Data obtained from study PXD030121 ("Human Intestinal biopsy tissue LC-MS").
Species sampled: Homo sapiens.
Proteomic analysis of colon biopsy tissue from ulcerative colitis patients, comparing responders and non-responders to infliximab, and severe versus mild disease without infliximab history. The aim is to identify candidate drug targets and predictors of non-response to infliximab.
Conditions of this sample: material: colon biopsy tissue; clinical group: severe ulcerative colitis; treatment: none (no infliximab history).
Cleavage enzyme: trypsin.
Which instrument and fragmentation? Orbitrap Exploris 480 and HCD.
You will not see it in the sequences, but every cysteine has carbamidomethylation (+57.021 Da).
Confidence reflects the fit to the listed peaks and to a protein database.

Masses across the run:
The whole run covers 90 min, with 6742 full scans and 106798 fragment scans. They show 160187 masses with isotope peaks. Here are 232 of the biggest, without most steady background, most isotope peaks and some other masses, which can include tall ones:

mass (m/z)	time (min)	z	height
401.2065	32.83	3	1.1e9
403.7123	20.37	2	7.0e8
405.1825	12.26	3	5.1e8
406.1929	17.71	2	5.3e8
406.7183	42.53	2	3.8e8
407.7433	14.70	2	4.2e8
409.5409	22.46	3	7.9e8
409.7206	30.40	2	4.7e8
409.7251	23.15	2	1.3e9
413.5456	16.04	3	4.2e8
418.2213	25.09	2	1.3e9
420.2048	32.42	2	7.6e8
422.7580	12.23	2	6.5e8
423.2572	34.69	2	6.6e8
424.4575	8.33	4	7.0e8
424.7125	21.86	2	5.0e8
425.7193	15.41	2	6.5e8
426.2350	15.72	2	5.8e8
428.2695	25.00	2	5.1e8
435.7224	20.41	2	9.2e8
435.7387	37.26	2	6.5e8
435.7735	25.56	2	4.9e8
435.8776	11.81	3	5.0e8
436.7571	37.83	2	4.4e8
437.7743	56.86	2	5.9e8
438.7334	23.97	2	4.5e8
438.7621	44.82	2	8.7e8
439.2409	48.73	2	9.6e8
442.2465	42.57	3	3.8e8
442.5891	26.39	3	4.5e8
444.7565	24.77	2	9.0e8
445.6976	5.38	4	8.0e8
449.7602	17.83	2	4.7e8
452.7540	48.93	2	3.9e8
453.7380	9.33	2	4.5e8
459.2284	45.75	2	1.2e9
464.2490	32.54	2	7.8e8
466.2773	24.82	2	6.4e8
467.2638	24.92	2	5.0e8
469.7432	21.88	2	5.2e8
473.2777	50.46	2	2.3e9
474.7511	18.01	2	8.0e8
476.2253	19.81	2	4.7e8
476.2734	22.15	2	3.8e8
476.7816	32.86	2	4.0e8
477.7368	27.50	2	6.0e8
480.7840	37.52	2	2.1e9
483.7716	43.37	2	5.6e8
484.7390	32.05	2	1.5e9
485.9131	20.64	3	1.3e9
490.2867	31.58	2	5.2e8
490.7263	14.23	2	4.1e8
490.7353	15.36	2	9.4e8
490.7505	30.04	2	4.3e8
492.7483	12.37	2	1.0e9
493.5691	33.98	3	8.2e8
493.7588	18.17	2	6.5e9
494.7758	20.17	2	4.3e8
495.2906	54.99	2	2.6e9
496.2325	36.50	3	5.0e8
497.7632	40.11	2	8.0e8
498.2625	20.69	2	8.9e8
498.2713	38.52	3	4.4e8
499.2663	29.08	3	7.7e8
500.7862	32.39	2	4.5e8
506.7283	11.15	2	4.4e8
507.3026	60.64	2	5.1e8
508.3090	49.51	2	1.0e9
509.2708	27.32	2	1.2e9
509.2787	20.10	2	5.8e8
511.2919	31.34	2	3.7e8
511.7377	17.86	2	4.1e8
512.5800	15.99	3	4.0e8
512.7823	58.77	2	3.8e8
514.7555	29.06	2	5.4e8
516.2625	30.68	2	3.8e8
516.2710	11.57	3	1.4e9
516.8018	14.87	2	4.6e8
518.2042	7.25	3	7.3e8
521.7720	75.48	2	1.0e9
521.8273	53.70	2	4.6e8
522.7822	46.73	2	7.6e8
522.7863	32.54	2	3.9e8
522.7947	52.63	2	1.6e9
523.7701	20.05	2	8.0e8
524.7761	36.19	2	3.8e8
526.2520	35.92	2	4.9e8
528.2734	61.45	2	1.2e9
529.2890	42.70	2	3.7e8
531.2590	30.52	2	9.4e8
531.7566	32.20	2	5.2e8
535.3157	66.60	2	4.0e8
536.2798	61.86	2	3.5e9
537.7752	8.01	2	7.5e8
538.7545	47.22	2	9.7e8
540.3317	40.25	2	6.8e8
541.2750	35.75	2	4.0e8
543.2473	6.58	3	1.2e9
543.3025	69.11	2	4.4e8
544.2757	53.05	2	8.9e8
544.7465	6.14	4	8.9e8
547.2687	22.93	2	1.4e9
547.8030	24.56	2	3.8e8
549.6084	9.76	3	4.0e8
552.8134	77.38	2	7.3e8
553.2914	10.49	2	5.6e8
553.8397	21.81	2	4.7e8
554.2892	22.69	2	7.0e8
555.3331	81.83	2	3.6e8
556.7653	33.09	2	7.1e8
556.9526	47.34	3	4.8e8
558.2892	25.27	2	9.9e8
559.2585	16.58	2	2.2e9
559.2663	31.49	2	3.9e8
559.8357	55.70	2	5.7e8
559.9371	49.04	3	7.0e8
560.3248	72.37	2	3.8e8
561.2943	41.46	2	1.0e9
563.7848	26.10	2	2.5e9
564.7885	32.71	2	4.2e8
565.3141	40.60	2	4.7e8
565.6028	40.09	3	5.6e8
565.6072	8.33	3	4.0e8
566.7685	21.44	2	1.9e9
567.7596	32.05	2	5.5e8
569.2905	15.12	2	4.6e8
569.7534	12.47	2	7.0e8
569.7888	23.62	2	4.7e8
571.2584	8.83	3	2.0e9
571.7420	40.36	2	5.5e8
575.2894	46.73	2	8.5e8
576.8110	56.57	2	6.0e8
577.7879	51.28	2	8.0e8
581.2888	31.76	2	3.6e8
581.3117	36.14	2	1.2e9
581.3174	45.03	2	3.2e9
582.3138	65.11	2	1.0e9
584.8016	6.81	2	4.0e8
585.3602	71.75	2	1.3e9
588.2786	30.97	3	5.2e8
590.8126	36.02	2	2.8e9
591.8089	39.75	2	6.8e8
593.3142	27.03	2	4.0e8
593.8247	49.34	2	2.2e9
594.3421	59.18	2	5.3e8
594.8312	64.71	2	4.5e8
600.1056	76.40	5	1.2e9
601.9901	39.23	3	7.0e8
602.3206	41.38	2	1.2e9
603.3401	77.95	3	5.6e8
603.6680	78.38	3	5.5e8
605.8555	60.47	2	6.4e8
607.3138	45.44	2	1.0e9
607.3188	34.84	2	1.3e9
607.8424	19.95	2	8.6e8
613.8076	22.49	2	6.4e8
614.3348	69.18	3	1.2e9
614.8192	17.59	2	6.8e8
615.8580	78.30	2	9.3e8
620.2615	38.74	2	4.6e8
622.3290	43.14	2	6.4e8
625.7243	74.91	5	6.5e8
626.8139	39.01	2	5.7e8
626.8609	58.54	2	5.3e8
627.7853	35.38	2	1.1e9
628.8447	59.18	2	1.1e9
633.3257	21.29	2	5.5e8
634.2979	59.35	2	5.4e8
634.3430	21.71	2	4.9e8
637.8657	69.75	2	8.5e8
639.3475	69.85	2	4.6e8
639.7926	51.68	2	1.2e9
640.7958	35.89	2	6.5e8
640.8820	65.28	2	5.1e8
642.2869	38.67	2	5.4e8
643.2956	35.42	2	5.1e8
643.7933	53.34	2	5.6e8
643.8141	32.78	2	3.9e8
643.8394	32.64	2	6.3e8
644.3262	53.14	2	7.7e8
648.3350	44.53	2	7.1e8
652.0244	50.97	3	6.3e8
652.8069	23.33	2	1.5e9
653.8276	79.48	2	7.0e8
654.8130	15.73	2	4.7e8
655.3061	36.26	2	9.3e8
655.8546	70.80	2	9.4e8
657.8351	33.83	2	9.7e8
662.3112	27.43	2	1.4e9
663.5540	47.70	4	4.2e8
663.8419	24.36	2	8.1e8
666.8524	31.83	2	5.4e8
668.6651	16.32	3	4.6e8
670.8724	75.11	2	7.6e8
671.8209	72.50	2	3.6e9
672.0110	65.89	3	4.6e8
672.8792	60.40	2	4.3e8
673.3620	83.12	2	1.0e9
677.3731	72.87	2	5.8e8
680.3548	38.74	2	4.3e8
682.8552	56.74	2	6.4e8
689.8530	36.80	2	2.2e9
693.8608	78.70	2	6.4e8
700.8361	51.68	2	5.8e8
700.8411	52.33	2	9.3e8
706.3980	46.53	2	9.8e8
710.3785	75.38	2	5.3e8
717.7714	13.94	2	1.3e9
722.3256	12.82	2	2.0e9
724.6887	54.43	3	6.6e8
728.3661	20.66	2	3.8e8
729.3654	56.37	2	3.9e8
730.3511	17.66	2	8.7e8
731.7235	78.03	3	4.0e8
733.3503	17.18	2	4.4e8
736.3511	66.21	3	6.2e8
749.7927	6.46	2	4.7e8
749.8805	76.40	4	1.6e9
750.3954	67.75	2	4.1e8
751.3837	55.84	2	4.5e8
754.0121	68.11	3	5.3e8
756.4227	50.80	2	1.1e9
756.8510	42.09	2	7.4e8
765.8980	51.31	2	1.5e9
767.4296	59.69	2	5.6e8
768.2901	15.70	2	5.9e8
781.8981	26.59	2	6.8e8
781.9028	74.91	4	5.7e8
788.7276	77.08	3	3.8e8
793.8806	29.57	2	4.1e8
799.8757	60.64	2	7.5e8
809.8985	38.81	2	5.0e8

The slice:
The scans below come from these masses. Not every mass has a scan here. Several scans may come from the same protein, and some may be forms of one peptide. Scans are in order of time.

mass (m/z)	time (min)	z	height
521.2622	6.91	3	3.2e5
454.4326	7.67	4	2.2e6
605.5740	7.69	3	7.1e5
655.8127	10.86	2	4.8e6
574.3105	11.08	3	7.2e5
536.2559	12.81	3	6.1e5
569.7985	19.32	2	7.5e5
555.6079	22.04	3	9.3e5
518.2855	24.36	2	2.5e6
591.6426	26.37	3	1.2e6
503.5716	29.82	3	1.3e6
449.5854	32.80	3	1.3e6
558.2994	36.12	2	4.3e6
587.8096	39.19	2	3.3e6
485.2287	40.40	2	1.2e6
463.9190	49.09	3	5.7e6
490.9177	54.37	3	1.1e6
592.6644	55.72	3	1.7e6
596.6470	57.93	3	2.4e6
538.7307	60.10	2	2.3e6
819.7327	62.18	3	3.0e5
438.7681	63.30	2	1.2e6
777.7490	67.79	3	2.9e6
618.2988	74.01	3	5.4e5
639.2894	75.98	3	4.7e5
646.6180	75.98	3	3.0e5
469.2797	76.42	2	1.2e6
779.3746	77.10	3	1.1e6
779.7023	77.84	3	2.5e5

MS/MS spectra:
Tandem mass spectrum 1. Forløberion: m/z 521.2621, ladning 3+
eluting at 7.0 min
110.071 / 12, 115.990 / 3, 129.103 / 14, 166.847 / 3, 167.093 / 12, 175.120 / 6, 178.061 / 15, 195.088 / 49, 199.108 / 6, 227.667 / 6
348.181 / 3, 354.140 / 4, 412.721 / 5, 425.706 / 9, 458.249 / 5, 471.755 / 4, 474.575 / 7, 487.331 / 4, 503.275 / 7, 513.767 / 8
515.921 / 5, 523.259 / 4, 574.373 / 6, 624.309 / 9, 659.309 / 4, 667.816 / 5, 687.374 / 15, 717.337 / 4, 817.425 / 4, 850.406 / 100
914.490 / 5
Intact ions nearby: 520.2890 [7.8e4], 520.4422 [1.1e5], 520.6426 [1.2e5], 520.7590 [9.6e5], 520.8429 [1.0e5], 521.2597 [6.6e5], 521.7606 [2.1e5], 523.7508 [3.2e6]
Top candidate: KVEEEEDESALKR
P(correct): 0.90
Could also be: none close
Assignments:
175.12,y1
487.33,y4
574.37,y5
667.82,y11++
717.34,y12++

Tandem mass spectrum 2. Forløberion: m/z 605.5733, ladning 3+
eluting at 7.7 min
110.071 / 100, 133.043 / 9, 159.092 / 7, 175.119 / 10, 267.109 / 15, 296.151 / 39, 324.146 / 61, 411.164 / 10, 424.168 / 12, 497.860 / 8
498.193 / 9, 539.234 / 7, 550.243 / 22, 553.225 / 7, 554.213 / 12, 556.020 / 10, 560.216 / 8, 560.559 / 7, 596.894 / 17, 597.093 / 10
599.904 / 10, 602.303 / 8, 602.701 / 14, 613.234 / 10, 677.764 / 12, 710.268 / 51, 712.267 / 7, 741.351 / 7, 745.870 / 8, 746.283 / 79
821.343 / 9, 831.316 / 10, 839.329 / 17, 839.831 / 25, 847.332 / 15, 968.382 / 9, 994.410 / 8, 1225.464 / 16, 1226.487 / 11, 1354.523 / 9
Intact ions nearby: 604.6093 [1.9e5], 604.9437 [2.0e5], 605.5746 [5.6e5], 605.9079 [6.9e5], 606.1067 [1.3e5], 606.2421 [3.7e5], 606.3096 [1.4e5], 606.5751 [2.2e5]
Top candidate: HWHEACFHCSQCR
P(correct): 0.99
Could also be: none close
Assignments:
110.07,imm(H)
133.04,imm(C(cam))
159.09,imm(W)
175.12,y1
267.11,y4-NH3++
296.15,a2
324.15,b2
411.16,b6++
424.17,y6++
497.86,y11+++
498.19,y11+++ M+1
550.24,y4
553.23,b8++
599.90,p-NH3+++
613.23,y9++
677.76,y10++
710.27,y5
746.28,y11++
839.33,y12++
839.83,y12++ M+1
847.33,y6
968.38,b7
994.41,y7
1225.46,y9
1354.52,y10

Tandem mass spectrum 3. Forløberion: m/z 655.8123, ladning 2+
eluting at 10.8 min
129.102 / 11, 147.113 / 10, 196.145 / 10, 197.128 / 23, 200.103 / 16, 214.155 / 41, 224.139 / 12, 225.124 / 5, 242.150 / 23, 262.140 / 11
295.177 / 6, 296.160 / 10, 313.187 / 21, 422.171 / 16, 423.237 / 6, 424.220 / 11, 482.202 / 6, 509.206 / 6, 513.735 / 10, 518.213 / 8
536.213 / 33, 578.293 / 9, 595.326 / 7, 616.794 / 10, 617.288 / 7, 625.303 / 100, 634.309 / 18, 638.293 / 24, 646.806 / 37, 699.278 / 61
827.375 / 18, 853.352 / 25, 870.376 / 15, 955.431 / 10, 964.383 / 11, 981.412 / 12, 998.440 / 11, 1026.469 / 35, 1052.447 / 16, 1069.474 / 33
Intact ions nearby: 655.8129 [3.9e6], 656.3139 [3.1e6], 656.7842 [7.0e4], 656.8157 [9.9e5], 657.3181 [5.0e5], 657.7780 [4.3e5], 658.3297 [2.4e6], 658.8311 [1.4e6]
Top candidate: QLAQK[Carbamyl]YNCDK
P(correct): 0.90
Could also be: none close
Assignments:
129.10,y1-H2O
147.11,y1
200.10,int(AQ)
214.16,a2
224.14,b2-H2O
225.12,b2-NH3
242.15,b2
262.14,y2
295.18,b3-H2O
296.16,b3-NH3
313.19,b3
422.17,y3
423.24,b4-H2O
424.22,b4-NH3
536.21,y4
595.33,b5-NH3
646.81,p-H2O++
699.28,y5
853.35,y6-NH3
870.38,y6
981.41,y7-NH3
998.44,y7
1052.45,y8-NH3
1069.47,y8

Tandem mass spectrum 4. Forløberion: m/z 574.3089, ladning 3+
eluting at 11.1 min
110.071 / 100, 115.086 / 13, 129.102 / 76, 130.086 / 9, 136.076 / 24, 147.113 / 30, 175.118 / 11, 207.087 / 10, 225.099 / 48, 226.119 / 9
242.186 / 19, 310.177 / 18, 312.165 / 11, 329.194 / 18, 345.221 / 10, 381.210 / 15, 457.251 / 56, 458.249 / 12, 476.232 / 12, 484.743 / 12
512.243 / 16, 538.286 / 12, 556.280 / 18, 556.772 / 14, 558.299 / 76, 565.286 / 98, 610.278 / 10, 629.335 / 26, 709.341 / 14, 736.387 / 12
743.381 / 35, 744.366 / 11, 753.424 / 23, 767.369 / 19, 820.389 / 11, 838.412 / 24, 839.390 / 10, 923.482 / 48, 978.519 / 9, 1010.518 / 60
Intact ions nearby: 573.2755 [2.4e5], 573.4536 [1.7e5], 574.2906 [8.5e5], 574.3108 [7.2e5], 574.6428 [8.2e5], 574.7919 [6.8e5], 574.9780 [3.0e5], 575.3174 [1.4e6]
Top candidate: KLPK[Carbamyl]NEPQNATGAPGR
P(correct): 0.85
Could also be: none close
Assignments:
175.12,y1
226.12,int(GAP)
242.19,b2
312.17,y3-NH3
329.19,y3
457.25,y5
476.23,y10-NH3++
484.74,y10++
512.24,int(PK[Carbamyl]NE)
538.29,b9-NH3++
558.30,y6
629.34,y7
736.39,b6-NH3
743.38,y8
753.42,b6

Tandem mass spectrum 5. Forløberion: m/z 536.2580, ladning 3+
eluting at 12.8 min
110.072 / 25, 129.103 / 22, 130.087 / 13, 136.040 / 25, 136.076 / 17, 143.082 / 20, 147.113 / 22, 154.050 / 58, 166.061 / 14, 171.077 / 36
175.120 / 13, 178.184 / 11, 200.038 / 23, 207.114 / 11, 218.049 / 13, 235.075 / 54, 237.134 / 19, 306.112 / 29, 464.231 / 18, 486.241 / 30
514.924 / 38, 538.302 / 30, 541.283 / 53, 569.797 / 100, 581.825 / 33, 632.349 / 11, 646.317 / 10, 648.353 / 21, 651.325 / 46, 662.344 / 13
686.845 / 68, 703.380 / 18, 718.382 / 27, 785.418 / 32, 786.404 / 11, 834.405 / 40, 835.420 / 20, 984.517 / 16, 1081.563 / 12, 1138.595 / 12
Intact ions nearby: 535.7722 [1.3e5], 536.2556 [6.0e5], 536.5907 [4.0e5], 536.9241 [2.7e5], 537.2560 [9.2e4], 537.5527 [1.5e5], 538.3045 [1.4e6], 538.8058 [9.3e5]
Top candidate: SM[Oxidation]AYGPAQHAISTEK
P(correct): 0.99
Could also be: none close
Assignments:
110.07,imm(H)
129.10,y1-H2O
130.09,y1-NH3
136.08,imm(Y)
147.11,y1
171.08,b2-CH4SO
235.08,b2
306.11,b3
464.23,y4
514.92,p-CH4SO+++
541.28,y10++
569.80,y11++
648.35,y6
651.33,y12++
686.85,y13++
785.42,y7
984.52,y9
1081.56,y10
1138.60,y11

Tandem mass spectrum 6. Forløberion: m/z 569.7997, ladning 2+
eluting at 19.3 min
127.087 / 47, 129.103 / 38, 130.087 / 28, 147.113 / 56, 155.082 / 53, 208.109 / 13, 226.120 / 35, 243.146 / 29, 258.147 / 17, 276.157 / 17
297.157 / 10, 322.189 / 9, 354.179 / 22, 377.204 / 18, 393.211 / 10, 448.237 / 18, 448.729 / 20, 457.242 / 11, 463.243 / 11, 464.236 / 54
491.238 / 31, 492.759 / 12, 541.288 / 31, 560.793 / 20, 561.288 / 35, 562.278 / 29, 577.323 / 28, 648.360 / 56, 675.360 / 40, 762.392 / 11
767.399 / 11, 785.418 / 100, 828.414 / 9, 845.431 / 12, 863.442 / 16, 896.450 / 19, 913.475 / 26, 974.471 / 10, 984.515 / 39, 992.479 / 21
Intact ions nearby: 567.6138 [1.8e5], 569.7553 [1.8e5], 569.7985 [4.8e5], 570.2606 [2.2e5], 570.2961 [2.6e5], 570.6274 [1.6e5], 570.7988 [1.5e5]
Compared with scan 5, the neutral mass is about 468.17 Da lighter. Recurring here: that scan's y1, y4, y6, y7, y9 and y10++.
Top candidate: GPAQHAISTEK
P(correct): 0.99
Could also be: none close
Assignments:
127.09,a2
129.10,y1-H2O
130.09,y1-NH3
147.11,y1
155.08,b2
208.11,b3-H2O
226.12,b3
258.15,y2-H2O
276.16,y2
297.16,int(PAQ)
322.19,int(HAI)
354.18,b4
377.20,y3
393.21,y7++
448.24,y8-H2O++
448.73,y8-NH3++
457.24,y8++
463.24,a5
464.24,y4
491.24,b5
492.76,y9++
541.29,y10++
560.79,p-H2O++
561.29,p-NH3++
562.28,b6
577.32,y5
648.36,y6
675.36,b7
762.39,b8
767.40,y7-H2O
785.42,y7
845.43,b9-H2O
863.44,b9
896.45,y8-NH3
913.48,y8
974.47,b10-H2O
984.52,y9
992.48,b10

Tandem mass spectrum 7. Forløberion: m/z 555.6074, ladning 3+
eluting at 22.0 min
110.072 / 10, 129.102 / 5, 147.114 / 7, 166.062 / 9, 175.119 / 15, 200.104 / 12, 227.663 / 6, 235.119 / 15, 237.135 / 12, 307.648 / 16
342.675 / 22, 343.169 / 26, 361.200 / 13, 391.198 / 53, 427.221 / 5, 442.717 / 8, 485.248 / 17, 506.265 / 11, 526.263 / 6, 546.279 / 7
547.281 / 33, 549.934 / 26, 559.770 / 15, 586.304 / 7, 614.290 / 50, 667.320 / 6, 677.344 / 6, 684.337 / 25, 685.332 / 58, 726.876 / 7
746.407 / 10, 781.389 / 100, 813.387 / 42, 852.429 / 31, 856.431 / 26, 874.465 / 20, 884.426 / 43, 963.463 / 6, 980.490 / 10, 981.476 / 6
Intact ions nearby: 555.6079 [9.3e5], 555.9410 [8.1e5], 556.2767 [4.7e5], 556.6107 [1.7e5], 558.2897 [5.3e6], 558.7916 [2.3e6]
Top candidate: RAEQEAQAPHWWR
P(correct): 0.99
Could also be: none close
Assignments:
110.07,imm(H)
175.12,y1
200.10,int(AQ)
235.12,int(PH)
307.65,b5++
342.68,y4++
343.17,b6++
361.20,y2
391.20,y5++
442.72,b8++
485.25,b4
526.26,y8++
547.28,y3
549.93,p-NH3+++
559.77,b10++
614.29,b5
667.32,b6-H2O
684.34,y4
685.33,b6
781.39,y5
813.39,b7
852.43,y6
856.43,a8
884.43,b8
963.46,b9-H2O
980.49,y7
981.48,b9

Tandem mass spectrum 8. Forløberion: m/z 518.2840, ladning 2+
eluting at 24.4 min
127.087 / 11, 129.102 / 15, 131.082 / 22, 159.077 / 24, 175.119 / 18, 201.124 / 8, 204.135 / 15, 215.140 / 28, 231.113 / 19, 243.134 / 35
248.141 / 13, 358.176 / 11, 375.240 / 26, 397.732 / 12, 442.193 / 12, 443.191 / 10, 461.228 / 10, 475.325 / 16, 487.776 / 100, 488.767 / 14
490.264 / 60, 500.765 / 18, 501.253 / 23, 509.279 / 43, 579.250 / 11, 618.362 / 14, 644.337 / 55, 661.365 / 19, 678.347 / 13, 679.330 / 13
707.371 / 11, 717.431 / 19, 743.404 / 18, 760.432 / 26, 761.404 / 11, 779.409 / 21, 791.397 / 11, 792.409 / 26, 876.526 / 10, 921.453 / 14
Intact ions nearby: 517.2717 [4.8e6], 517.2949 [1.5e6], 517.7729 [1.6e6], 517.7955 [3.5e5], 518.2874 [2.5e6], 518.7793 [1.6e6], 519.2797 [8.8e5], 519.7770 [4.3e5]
Top candidate: QFVK[Carbamyl]DSIR
P(correct): 0.90
Could also be: none close
Assignments:
175.12,y1
248.14,a2
358.18,b3-NH3
375.24,y3
490.26,y4
509.28,p-H2O++
644.34,y5-NH3
661.37,y5
743.40,y6-NH3
760.43,y6

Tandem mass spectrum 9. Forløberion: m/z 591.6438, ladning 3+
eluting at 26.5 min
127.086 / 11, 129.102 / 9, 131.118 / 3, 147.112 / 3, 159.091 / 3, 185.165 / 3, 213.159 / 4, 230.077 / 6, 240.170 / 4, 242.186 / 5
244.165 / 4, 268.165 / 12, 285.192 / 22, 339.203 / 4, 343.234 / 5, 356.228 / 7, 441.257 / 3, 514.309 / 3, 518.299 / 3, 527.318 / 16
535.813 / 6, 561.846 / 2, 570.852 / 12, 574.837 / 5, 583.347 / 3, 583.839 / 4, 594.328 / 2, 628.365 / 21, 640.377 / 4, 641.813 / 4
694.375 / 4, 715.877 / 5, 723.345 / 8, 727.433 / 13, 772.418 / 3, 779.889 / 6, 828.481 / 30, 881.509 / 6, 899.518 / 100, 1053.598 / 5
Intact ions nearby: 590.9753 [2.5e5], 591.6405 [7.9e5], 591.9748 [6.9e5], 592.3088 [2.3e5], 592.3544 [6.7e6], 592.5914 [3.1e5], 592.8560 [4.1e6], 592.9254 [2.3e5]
Top candidate: NDLGWYQQKPGK[Carbamyl]APK
P(correct): 0.40
Could also be: none close
Assignments:
129.10,y1-H2O
147.11,y1
159.09,imm(W)
230.08,b2
244.17,y2
594.33,y10++
640.38,y6
715.88,y12++
772.42,y13++

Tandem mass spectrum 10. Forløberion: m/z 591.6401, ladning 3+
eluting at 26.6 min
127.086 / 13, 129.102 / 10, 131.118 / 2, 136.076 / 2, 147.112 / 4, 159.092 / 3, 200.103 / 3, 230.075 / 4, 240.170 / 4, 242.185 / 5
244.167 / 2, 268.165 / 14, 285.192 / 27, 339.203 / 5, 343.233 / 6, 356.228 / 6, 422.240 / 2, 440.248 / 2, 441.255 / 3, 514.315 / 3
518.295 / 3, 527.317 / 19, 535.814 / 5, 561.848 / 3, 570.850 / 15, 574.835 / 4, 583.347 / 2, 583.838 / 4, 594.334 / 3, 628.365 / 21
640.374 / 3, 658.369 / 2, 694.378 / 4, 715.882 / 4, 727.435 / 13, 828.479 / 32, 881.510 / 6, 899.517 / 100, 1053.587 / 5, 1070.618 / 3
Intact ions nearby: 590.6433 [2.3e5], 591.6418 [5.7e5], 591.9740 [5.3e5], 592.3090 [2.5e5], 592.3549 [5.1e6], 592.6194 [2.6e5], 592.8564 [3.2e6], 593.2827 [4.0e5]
Top candidate: NDLGWYQQKPGK[Carbamyl]APK
P(correct): 0.35
Could also be: none close
Assignments:
129.10,y1-H2O
136.08,imm(Y)
147.11,y1
159.09,imm(W)
230.08,b2
244.17,y2
440.25,y8-NH3++
594.33,y10++
640.37,y6
715.88,y12++

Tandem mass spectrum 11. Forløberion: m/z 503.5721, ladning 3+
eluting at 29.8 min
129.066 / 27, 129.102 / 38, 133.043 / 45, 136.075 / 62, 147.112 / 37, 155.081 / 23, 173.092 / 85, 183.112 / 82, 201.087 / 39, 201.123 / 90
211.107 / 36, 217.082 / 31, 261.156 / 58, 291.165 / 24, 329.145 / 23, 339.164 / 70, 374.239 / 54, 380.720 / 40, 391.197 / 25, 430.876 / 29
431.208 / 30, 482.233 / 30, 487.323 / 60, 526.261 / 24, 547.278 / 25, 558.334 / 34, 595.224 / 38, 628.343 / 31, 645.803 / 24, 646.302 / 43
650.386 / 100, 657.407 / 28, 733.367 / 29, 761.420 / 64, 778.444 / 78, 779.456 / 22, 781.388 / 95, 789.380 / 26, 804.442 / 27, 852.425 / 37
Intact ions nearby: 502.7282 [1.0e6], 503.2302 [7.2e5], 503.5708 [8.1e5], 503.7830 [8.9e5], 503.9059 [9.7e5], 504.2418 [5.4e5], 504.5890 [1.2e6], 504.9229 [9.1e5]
Compared with scan 7, this peptide measures about 156.11 Da lighter. Recurring here: that scan's y3, y5, y5++, y6 and y8++. Shifted by that mass: scan 7's b4 to 329.15 (b3 here).
Top candidate: AEQEAQAPHWWR
P(correct): 0.99
Could also be: none close
Assignments:
173.09,a2
201.09,b2
329.15,b3
391.20,y5++
482.23,y7-NH3++
526.26,y8++
547.28,y3
645.80,y10-H2O++
646.30,y10-NH3++
781.39,y5
852.43,y6
Likely also present: EVQYLLNK (2+), giving y1 147.11, y2 261.16, y3 374.24, y4 487.32, y5 650.39, y6 778.44

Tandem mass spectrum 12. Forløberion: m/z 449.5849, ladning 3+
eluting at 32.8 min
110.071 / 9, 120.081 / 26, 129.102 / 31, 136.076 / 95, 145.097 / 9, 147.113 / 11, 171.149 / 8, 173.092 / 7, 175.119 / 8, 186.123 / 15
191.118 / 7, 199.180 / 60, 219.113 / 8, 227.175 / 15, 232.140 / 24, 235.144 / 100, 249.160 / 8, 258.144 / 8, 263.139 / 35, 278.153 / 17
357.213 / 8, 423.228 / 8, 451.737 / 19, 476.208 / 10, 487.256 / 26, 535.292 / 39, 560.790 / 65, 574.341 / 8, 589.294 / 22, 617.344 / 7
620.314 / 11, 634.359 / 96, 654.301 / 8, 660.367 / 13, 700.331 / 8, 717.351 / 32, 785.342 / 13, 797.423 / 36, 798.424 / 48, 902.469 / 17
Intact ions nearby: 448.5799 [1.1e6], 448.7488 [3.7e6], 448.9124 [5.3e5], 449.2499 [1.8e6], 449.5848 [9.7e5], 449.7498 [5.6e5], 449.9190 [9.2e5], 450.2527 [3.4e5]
Top candidate: LIFAGKQLEDGR
P(correct): 0.99
Could also be: none close
Assignments:
120.08,imm(F)
175.12,y1
199.18,a2
227.18,b2
232.14,y2
423.23,y7++
451.74,y8++
476.21,y4
487.26,y9++
560.79,y10++
589.29,y5
700.33,y6-NH3
717.35,y6
902.47,y8

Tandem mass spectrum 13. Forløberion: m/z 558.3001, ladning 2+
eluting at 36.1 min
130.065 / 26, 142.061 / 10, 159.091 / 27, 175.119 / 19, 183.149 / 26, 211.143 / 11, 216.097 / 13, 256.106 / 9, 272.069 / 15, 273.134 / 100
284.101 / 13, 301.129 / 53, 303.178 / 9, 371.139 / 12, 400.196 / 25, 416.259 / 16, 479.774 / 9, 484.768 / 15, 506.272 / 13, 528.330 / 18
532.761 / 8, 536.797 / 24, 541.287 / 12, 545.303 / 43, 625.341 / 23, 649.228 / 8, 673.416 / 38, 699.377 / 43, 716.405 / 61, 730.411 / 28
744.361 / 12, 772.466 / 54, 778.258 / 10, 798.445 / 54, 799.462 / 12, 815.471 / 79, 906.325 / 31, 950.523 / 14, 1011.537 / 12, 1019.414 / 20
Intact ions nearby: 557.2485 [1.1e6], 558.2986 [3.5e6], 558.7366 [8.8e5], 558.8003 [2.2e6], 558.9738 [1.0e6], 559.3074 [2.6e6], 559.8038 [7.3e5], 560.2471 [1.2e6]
Top candidate: NWVK[Carbamyl]ELQR
P(correct): 0.90
Could also be: none close
Assignments:
159.09,imm(W)
175.12,y1
273.13,a2
284.10,b2-NH3
301.13,b2
303.18,y2
400.20,b3
416.26,y3
545.30,y4
699.38,y5-NH3
716.41,y5
798.45,y6-NH3
815.47,y6

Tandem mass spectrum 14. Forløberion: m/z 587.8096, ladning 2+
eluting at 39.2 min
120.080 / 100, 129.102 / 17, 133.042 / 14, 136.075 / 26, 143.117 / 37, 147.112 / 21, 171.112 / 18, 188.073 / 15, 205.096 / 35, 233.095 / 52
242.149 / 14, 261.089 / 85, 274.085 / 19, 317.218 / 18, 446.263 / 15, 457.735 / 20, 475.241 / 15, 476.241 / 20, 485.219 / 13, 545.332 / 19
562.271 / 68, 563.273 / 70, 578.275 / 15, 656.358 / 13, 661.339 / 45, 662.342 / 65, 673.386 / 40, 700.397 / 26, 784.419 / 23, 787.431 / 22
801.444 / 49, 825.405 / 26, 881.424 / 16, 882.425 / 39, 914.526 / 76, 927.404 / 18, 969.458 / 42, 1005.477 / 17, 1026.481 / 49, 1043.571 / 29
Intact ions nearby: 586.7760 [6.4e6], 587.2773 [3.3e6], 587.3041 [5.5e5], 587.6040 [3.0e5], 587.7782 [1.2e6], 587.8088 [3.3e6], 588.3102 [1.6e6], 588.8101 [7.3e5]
Top candidate: MELQQVEGLK
P(correct): 0.99
Could also be: none close
Assignments:
129.10,y1-H2O
147.11,y1
233.10,a2
261.09,b2
317.22,y3
446.26,y4
545.33,y5
656.36,y6-NH3
673.39,y6
784.42,y7-NH3
801.44,y7
914.53,y8
1043.57,y9
Likely also present: FGSGYVSGWGR (2+), giving b2 205.10, y4 475.24, y5 562.27, y6 661.34, y8 881.42

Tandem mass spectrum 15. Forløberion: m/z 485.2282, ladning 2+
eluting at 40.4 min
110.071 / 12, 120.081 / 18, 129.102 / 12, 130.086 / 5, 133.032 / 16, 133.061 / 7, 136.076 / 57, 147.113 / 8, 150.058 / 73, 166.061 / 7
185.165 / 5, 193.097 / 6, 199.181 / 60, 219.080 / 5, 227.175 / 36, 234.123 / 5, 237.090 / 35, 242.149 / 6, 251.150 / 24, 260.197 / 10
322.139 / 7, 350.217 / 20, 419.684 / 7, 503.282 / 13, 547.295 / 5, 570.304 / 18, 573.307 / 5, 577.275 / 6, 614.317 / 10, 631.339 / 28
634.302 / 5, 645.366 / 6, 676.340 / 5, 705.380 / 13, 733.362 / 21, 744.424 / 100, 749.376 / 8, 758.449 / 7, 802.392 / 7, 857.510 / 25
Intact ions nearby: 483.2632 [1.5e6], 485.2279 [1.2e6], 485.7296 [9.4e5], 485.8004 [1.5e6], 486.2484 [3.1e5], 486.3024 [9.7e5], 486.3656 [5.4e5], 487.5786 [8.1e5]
Top candidate: IHVYGYSM
P(correct): 0.99
Could also be: none close
Assignments:
110.07,imm(H)
136.08,imm(Y)
150.06,y1
219.08,y2-H2O
237.09,y2
251.15,b2
350.22,b3
419.68,y7-H2O++
570.30,b5
733.36,b6
802.39,b7-H2O

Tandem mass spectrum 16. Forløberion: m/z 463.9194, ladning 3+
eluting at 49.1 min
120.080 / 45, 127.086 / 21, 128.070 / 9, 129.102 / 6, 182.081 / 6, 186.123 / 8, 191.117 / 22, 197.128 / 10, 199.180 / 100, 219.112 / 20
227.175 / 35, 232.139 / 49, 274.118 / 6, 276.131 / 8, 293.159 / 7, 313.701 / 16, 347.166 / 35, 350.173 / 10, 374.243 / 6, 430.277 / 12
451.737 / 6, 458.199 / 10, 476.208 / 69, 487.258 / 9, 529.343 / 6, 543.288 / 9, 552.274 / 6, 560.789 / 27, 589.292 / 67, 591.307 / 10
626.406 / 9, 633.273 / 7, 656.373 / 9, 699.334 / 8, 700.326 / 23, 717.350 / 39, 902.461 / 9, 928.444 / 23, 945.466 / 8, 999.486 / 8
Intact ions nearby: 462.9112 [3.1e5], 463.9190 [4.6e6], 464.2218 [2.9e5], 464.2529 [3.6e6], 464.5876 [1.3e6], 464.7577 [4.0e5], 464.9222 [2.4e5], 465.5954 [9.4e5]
Relative to scan 12, the neutral mass is about 43.00 Da heavier. Shared peaks include that scan's b2, y2, y4, y5 and y6. Moved by the same mass: scan 12's y8 to 945.47.
Top candidate: LIFAGK[Carbamyl]QLEDGR
P(correct): 0.70
Could also be: [Carbamyl]-LIFAGKQLEDGR (confidence 0.15)
Assignments, assuming the first:
120.08,imm(F)
191.12,int(FA-CO)
199.18,a2
219.11,int(FA)
227.18,b2
232.14,y2
276.13,int(FAG)
347.17,y3
350.17,y6-H2O++
374.24,b3
458.20,y4-H2O
476.21,y4
589.29,y5
656.37,b6-NH3
699.33,y6-H2O
700.33,y6-NH3
717.35,y6
928.44,y8-NH3
945.47,y8
999.49,y9-NH3

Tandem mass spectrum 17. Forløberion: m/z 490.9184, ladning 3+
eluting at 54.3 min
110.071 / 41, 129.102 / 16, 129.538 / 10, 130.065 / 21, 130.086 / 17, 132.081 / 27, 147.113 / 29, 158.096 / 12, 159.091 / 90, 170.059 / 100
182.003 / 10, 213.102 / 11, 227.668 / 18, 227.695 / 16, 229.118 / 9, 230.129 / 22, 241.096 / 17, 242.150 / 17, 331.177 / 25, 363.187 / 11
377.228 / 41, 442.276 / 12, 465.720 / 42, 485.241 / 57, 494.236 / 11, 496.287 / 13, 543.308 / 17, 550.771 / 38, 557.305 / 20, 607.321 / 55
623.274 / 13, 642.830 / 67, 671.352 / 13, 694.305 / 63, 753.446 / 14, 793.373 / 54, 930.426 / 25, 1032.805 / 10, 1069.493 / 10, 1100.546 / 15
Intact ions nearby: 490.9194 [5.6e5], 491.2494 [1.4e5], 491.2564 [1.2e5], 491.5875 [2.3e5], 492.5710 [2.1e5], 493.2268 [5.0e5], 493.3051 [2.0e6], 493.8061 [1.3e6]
Top candidate: WALGLHVAEMSEK
P(correct): 0.99
Could also be: none close
Assignments:
110.07,imm(H)
129.10,y1-H2O
130.09,y1-NH3
147.11,y1
159.09,imm(W)
230.13,a2
242.15,int(ALG)
363.19,y3
465.72,y8++
485.24,p-NH3+++
494.24,y4
550.77,y10++
607.32,y11++
623.27,y5
642.83,y12++
694.31,y6
793.37,y7
930.43,y8
1100.55,y10

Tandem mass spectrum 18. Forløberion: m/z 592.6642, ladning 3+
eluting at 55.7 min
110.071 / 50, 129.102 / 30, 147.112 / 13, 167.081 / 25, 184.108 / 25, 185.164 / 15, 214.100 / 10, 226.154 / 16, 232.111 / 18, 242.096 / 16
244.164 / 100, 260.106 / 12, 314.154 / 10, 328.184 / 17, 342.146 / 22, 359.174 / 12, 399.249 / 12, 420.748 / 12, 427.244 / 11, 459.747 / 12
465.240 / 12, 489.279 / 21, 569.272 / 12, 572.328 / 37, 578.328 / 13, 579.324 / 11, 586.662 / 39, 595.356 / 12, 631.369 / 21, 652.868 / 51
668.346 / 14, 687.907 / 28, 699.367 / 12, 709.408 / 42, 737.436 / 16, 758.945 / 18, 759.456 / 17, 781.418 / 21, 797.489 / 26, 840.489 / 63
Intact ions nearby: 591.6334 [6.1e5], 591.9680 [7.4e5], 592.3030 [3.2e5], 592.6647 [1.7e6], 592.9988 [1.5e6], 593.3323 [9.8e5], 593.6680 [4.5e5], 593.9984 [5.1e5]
Top candidate: QMVIDVLHPGK[Carbamyl]ATVPK
P(correct): 0.70
Could also be: none close
Assignments:
110.07,imm(H)
129.10,y1-H2O
147.11,y1
226.15,y2-H2O
232.11,a2
242.10,b2-H2O
244.16,y2
260.11,b2
328.18,int(VID)
342.15,b3-NH3
359.17,b3
420.75,y8++
459.75,b8-H2O++
489.28,y9++
569.27,b5-H2O
586.66,p-H2O+++
595.36,y11++
652.87,y12++
668.35,b6-H2O
709.41,y13++
758.95,y14++
781.42,b7-H2O
840.49,y8

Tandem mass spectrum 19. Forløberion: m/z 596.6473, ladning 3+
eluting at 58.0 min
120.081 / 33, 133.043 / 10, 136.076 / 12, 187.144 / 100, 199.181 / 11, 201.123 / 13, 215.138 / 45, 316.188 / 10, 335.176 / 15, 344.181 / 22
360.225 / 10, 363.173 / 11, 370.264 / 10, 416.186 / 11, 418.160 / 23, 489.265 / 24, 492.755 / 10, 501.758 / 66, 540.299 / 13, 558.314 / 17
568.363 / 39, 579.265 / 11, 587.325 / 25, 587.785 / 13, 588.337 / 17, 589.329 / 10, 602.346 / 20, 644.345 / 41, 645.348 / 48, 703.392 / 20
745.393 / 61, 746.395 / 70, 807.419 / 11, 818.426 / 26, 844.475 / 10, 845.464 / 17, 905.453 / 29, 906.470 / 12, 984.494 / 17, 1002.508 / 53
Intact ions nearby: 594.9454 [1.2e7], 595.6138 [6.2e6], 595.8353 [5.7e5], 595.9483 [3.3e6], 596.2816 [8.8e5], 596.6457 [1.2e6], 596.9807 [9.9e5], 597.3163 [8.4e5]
Top candidate: TITLEVEPSDTIENVK
P(correct): 0.99
Could also be: none close
Assignments:
187.14,a2
215.14,b2
316.19,b3
344.18,int(TLE)
360.23,y3
489.27,y4
492.76,y9-H2O++
501.76,y9++
540.30,b5-H2O
558.31,b5
602.35,y5
703.39,y6
818.43,y7
905.45,y8
984.49,y9-H2O
1002.51,y9

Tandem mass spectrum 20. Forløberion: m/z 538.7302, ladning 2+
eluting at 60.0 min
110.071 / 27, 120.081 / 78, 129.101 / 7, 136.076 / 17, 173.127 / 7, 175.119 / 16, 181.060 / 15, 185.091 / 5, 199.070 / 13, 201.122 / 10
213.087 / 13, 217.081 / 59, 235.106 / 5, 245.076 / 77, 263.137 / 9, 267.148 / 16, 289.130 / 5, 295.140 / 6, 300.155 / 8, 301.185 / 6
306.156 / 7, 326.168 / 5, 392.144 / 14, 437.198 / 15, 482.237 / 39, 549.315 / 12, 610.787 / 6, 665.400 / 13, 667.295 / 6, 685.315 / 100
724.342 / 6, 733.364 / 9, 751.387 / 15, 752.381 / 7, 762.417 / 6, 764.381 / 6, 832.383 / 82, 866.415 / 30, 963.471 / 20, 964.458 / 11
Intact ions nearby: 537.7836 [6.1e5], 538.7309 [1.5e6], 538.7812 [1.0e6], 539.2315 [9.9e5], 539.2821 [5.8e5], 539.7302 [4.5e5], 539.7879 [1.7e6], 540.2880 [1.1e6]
Top candidate: DEFFTMMR
P(correct): 0.98
Could also be: none close
Assignments:
120.08,imm(F)
175.12,y1
217.08,a2
245.08,b2
289.13,y2-NH3
306.16,y2
392.14,b3
437.20,y3
685.32,y5
832.38,y6

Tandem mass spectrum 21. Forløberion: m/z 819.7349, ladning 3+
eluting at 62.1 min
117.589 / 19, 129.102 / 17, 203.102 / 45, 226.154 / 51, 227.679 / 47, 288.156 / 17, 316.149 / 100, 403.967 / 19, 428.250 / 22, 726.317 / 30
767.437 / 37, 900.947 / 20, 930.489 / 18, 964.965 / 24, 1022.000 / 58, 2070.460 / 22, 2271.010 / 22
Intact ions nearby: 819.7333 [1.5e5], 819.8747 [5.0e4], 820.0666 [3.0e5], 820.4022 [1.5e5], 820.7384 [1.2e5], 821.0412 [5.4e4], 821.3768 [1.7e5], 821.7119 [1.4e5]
Top candidate: SDLVNEEATGQFHVYPELPKPS
P(correct): 0.90
Could also be: none close
Assignments:
203.10,y2
226.15,int(PK)
288.16,a3
316.15,b3
428.25,y4
767.44,y7
930.49,y8
964.97,y17++
1022.00,y18++

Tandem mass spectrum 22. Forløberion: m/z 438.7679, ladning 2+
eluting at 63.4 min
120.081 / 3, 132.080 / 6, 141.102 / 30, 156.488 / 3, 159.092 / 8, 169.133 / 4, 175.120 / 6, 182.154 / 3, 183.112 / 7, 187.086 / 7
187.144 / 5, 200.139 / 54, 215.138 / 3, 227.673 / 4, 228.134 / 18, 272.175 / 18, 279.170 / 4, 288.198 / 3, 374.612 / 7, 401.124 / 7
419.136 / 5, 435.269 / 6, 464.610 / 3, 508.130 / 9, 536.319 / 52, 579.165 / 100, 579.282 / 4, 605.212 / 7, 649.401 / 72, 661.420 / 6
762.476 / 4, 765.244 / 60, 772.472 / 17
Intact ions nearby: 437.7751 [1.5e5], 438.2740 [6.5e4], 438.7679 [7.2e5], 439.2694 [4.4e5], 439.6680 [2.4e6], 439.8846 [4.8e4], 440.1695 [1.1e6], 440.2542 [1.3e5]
Top candidate: NLITFLR
P(correct): 0.99
Could also be: none close
Assignments:
120.08,imm(F)
175.12,y1
200.14,a2
228.13,b2
288.20,y2
435.27,y3
536.32,y4
649.40,y5
762.48,y6

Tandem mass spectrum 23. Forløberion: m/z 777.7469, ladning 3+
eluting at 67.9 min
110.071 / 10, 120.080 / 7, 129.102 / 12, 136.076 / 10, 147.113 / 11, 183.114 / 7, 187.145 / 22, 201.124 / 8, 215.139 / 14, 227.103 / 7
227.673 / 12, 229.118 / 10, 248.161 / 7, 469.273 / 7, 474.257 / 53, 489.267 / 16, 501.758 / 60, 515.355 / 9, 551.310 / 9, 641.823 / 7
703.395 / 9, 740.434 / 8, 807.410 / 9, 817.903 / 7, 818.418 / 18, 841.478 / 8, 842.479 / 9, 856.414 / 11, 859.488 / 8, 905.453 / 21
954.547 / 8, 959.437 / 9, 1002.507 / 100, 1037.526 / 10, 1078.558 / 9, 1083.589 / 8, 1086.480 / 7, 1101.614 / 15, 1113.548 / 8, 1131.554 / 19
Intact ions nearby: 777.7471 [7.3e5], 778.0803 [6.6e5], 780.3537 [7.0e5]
Relative to scan 19, the neutral mass is about 543.30 Da heavier. Recurring here: scan 19's b2, y4, y6, y7, y8, y9 and y9++. Moved by the same mass: scan 19's b3 to 859.49 (b8 here), b5 to 1101.61 (b10 here).
Top candidate: TLTGK[Carbamyl]TITLEVEPSDTIENVK
P(correct): 0.85
Could also be: none close
Assignments:
129.10,y1-H2O
147.11,y1
187.15,a2
201.12,int(EV-CO)
215.14,b2
227.10,int(EP)
229.12,int(EV)
489.27,y4
501.76,y9++
551.31,b10++
703.40,y6
740.43,b7-H2O
818.42,y7
841.48,b8-H2O
842.48,b8-H2O M+1
859.49,b8
905.45,y8
1002.51,y9
1083.59,b10-H2O
1101.61,b10
1113.55,y10-H2O
1131.55,y10

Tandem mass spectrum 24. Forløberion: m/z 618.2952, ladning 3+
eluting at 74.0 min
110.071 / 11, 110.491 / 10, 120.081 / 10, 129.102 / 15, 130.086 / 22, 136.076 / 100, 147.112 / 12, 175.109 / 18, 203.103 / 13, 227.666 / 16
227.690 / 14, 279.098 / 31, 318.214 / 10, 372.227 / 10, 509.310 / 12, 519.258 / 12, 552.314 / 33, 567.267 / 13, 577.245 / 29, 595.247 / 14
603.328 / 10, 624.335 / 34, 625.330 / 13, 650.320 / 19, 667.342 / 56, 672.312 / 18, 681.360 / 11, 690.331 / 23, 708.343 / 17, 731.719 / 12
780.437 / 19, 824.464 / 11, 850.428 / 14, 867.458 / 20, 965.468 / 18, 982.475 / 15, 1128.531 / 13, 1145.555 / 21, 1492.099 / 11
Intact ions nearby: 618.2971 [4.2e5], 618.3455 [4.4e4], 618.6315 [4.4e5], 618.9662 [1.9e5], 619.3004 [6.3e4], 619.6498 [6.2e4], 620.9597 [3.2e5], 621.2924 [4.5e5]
Top candidate: TTGFGMIYDSLDYAK[Carbamyl]K
P(correct): 0.90
Could also be: none close
Assignments:
120.08,imm(F)
129.10,y1-H2O
130.09,y1-NH3
136.08,imm(Y)
147.11,y1
175.11,a2
203.10,b2
279.10,int(YD)
318.21,y2
372.23,y3-NH3
552.31,y4
577.25,b6-H2O
595.25,b6
650.32,y5-NH3
667.34,y5
690.33,b7-H2O
708.34,b7
780.44,y6
850.43,y7-NH3
867.46,y7
965.47,y8-NH3
982.48,y8
1128.53,y9-NH3
1145.56,y9

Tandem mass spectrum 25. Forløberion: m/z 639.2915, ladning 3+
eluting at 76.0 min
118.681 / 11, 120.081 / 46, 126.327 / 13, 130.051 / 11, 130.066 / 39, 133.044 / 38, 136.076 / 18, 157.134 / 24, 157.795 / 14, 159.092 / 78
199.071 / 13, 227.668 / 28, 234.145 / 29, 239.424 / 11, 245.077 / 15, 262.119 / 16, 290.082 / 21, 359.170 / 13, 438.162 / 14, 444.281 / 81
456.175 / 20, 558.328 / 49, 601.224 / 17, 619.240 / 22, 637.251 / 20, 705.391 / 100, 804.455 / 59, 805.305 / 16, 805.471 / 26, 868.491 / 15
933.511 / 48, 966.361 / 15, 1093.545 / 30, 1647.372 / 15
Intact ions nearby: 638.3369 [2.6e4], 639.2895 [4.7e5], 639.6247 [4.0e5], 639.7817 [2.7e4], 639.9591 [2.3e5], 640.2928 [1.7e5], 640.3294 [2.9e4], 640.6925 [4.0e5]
Top candidate: EDAGTYWCEVFNPISK
P(correct): 0.99
Could also be: none close
Assignments:
120.08,imm(F)
133.04,imm(C(cam))
136.08,imm(Y)
159.09,imm(W)
234.15,y2
245.08,b2
262.12,int(FN)
290.08,int(CE)
359.17,int(FNP)
444.28,y4
456.18,b5-H2O
558.33,y5
619.24,b6-H2O
637.25,b6
705.39,y6
804.46,y7
805.31,b7-H2O
933.51,y8
1093.55,y9

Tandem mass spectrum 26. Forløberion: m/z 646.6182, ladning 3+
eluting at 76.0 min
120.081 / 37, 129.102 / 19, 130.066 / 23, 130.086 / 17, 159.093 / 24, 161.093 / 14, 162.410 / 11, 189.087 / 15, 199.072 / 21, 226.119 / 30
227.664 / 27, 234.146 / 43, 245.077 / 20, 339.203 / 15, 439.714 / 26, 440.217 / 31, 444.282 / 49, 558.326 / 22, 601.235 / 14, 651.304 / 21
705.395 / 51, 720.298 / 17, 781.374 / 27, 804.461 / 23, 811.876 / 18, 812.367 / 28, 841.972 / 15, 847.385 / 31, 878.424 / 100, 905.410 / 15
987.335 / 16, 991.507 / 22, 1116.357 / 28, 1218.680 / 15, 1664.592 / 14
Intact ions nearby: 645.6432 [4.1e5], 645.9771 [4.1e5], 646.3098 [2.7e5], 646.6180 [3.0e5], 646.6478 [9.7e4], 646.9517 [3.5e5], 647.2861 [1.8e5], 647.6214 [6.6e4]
Relative to scan 25, the neutral mass is about 21.98 Da heavier. Shared peaks include scan 25's b2, y2, y4, y5, y6 and y7.
Top candidate: EDAGTYWCEVFNPISK + a sodium ion in place of a proton (+21.982 Da) (site open)
P(correct): 0.90
Could also be: none close
Assignments:
120.08,imm(F)
129.10,y1-H2O
130.09,y1-NH3
159.09,imm(W)
234.15,y2
245.08,b2
444.28,y4
558.33,y5
651.30,y10++
705.40,y6
804.46,y7
811.88,y13++
847.39,y14++
1116.36,b9-H2O

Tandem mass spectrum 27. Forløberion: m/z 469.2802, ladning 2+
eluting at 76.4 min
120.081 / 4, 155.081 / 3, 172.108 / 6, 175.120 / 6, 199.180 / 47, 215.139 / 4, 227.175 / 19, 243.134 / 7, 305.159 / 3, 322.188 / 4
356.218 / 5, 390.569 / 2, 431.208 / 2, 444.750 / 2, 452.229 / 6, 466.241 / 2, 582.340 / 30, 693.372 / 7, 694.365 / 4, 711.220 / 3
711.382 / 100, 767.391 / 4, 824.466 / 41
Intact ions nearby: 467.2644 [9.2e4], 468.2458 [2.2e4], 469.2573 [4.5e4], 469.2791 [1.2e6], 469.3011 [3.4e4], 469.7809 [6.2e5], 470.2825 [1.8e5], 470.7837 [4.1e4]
Top candidate: ILEIFFR
P(correct): 0.99
Could also be: none close
Assignments:
120.08,imm(F)
175.12,y1
199.18,a2
215.14,int(LE-CO)
227.18,b2
243.13,int(LE)
305.16,y2-NH3
322.19,y2
356.22,b3
452.23,y3-NH3
582.34,y4
693.37,y5-H2O
711.38,y5
824.47,y6

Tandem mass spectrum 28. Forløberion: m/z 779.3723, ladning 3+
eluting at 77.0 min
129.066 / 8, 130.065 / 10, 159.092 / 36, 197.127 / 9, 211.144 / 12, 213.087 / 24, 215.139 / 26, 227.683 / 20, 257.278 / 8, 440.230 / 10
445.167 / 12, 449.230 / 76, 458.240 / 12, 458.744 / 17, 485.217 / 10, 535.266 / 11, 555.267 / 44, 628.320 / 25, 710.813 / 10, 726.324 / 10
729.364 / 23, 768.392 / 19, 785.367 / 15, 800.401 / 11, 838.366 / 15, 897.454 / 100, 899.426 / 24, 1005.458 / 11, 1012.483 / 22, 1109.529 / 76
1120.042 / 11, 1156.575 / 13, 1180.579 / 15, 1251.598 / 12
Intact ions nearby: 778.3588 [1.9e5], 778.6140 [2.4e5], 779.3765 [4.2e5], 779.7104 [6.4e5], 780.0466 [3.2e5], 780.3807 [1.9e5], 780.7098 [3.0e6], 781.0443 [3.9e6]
Top candidate: DSQNPLLMWAAPDPATGQNGPR
P(correct): 0.99
Could also be: none close
Assignments:
159.09,imm(W)
211.14,int(PL)
213.09,int(PD)
440.23,y9-H2O++
445.17,b4
449.23,y9++
555.27,y11++
628.32,y6
729.36,y7
768.39,b7
800.40,y8
897.45,y9
899.43,b8
1012.48,y10
1109.53,y11
1180.58,y12
1251.60,y13

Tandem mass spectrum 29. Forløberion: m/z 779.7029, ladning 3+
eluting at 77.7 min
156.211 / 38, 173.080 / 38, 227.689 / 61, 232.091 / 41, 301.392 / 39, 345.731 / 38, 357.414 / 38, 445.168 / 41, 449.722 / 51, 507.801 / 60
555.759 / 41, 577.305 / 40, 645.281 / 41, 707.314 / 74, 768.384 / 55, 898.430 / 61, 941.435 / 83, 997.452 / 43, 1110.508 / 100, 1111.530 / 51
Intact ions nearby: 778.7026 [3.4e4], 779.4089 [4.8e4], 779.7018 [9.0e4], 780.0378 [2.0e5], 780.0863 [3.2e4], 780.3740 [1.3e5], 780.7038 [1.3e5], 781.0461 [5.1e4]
Compared with scan 28, the neutral mass is about 0.99 Da heavier. The peaks in common include that scan's b4 and b7. Shifted by that mass, divided by the ion's charge: scan 28's y9 to 898.43, y9++ to 449.72, y11 to 1110.51, y11++ to 555.76.
Top candidate: DSQNPLLMWAAPDPATGQN[Deamidated]GPR
P(correct): 0.60
Could also be: none close
Assignments:
445.17,b4
449.72,y9++
555.76,y11++
768.38,b7
898.43,y9
1110.51,y11
1111.53,y21++

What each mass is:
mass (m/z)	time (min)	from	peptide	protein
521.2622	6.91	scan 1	KVEEEEDESALKR	MCM6
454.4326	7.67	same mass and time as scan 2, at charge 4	HWHEACFHCSQCR	FHL2
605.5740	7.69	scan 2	HWHEACFHCSQCR	FHL2
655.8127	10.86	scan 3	QLAQK[Carbamyl]YNCDK	UBA52
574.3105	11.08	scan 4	KLPK[Carbamyl]NEPQNATGAPGR	RAB5C
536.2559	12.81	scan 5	SM[Oxidation]AYGPAQHAISTEK	PHPT1
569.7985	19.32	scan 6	GPAQHAISTEK	PHPT1
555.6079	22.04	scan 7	RAEQEAQAPHWWR	MRPL38
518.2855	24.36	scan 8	QFVK[Carbamyl]DSIR	SEC61G
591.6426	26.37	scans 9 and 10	NDLGWYQQKPGK[Carbamyl]APK (only a guess)	IGKV1-6 (or a close relative), if the peptide is right
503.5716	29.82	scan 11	AEQEAQAPHWWR	MRPL38
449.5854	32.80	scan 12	LIFAGKQLEDGR	UBA52 (or a close relative)
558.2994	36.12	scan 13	NWVK[Carbamyl]ELQR	RAB5C (or a close relative)
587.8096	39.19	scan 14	MELQQVEGLK	RUFY1
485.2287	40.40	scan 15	IHVYGYSM	PHPT1
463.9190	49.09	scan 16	LIFAGK[Carbamyl]QLEDGR (site uncertain)	UBA52 (or a close relative)
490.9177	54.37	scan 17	WALGLHVAEMSEK	DUOX2
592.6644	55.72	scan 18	QMVIDVLHPGK[Carbamyl]ATVPK (uncertain)	RPS24, if the peptide is right
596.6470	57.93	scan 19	TITLEVEPSDTIENVK	UBA52 (or a close relative)
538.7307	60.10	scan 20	DEFFTMMR	DUOX2
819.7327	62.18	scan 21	SDLVNEEATGQFHVYPELPKPS	CEACAM1 (or a close relative)
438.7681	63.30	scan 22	NLITFLR	DUOX2 (or a close relative)
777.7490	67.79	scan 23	TLTGK[Carbamyl]TITLEVEPSDTIENVK	UBA52 (or a close relative)
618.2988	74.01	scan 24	TTGFGMIYDSLDYAK[Carbamyl]K	RPS24
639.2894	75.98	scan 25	EDAGTYWCEVFNPISK	CEACAM1
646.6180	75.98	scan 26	EDAGTYWCEVFNPISK plus a sodium ion in place of a proton (+21.982 Da), site not determined	CEACAM1
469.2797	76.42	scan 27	ILEIFFR	DUOX2
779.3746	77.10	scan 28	DSQNPLLMWAAPDPATGQNGPR	DUOX2 (or a close relative)
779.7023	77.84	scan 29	DSQNPLLMWAAPDPATGQN[Deamidated]GPR (uncertain)	DUOX2 (or a close relative), if the peptide is right

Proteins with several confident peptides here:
- Scans 3, 12, 16, 19 and 23: 4 peptides of Ubiquitin-ribosomal protein eL40 fusion protein (UBA52, P62987). These scans cover residues 7-27, 43-54 and 84-93 of its 128 residues. 3 of the peptides could also come from a close relative.
- Scans 4 and 13: 2 peptides of Ras-related protein Rab-5C (RAB5C, P51148). These scans cover residues 114-121 and 181-196 of its 216 residues. 1 of the peptides could also come from a close relative.
- Scans 5, 6 and 15: 3 peptides of 14 kDa phosphohistidine phosphatase (PHPT1, Q9NRX4). These scans cover residues 88-108 of its 125 residues.
- Scans 7 and 11: 2 peptides of Large ribosomal subunit protein mL38 (MRPL38, Q96DV4). These scans cover residues 60-72 of its 380 residues.
- Scans 17, 20, 22, 27 and 28: 5 peptides of Dual oxidase 2 (DUOX2, Q9NRD8). These scans cover residues 214-235, 740-752, 767-773, 878-885 and 1104-1110 of its 1548 residues. 2 of the peptides could also come from a close relative. Scan 29 may belong here too.
- Scans 21, 25 and 26: 2 peptides of Cell adhesion molecule CEACAM1 (CEACAM1, P13688). These scans cover residues 127-148 and 389-404 of its 526 residues. 1 of the peptides could also come from a close relative.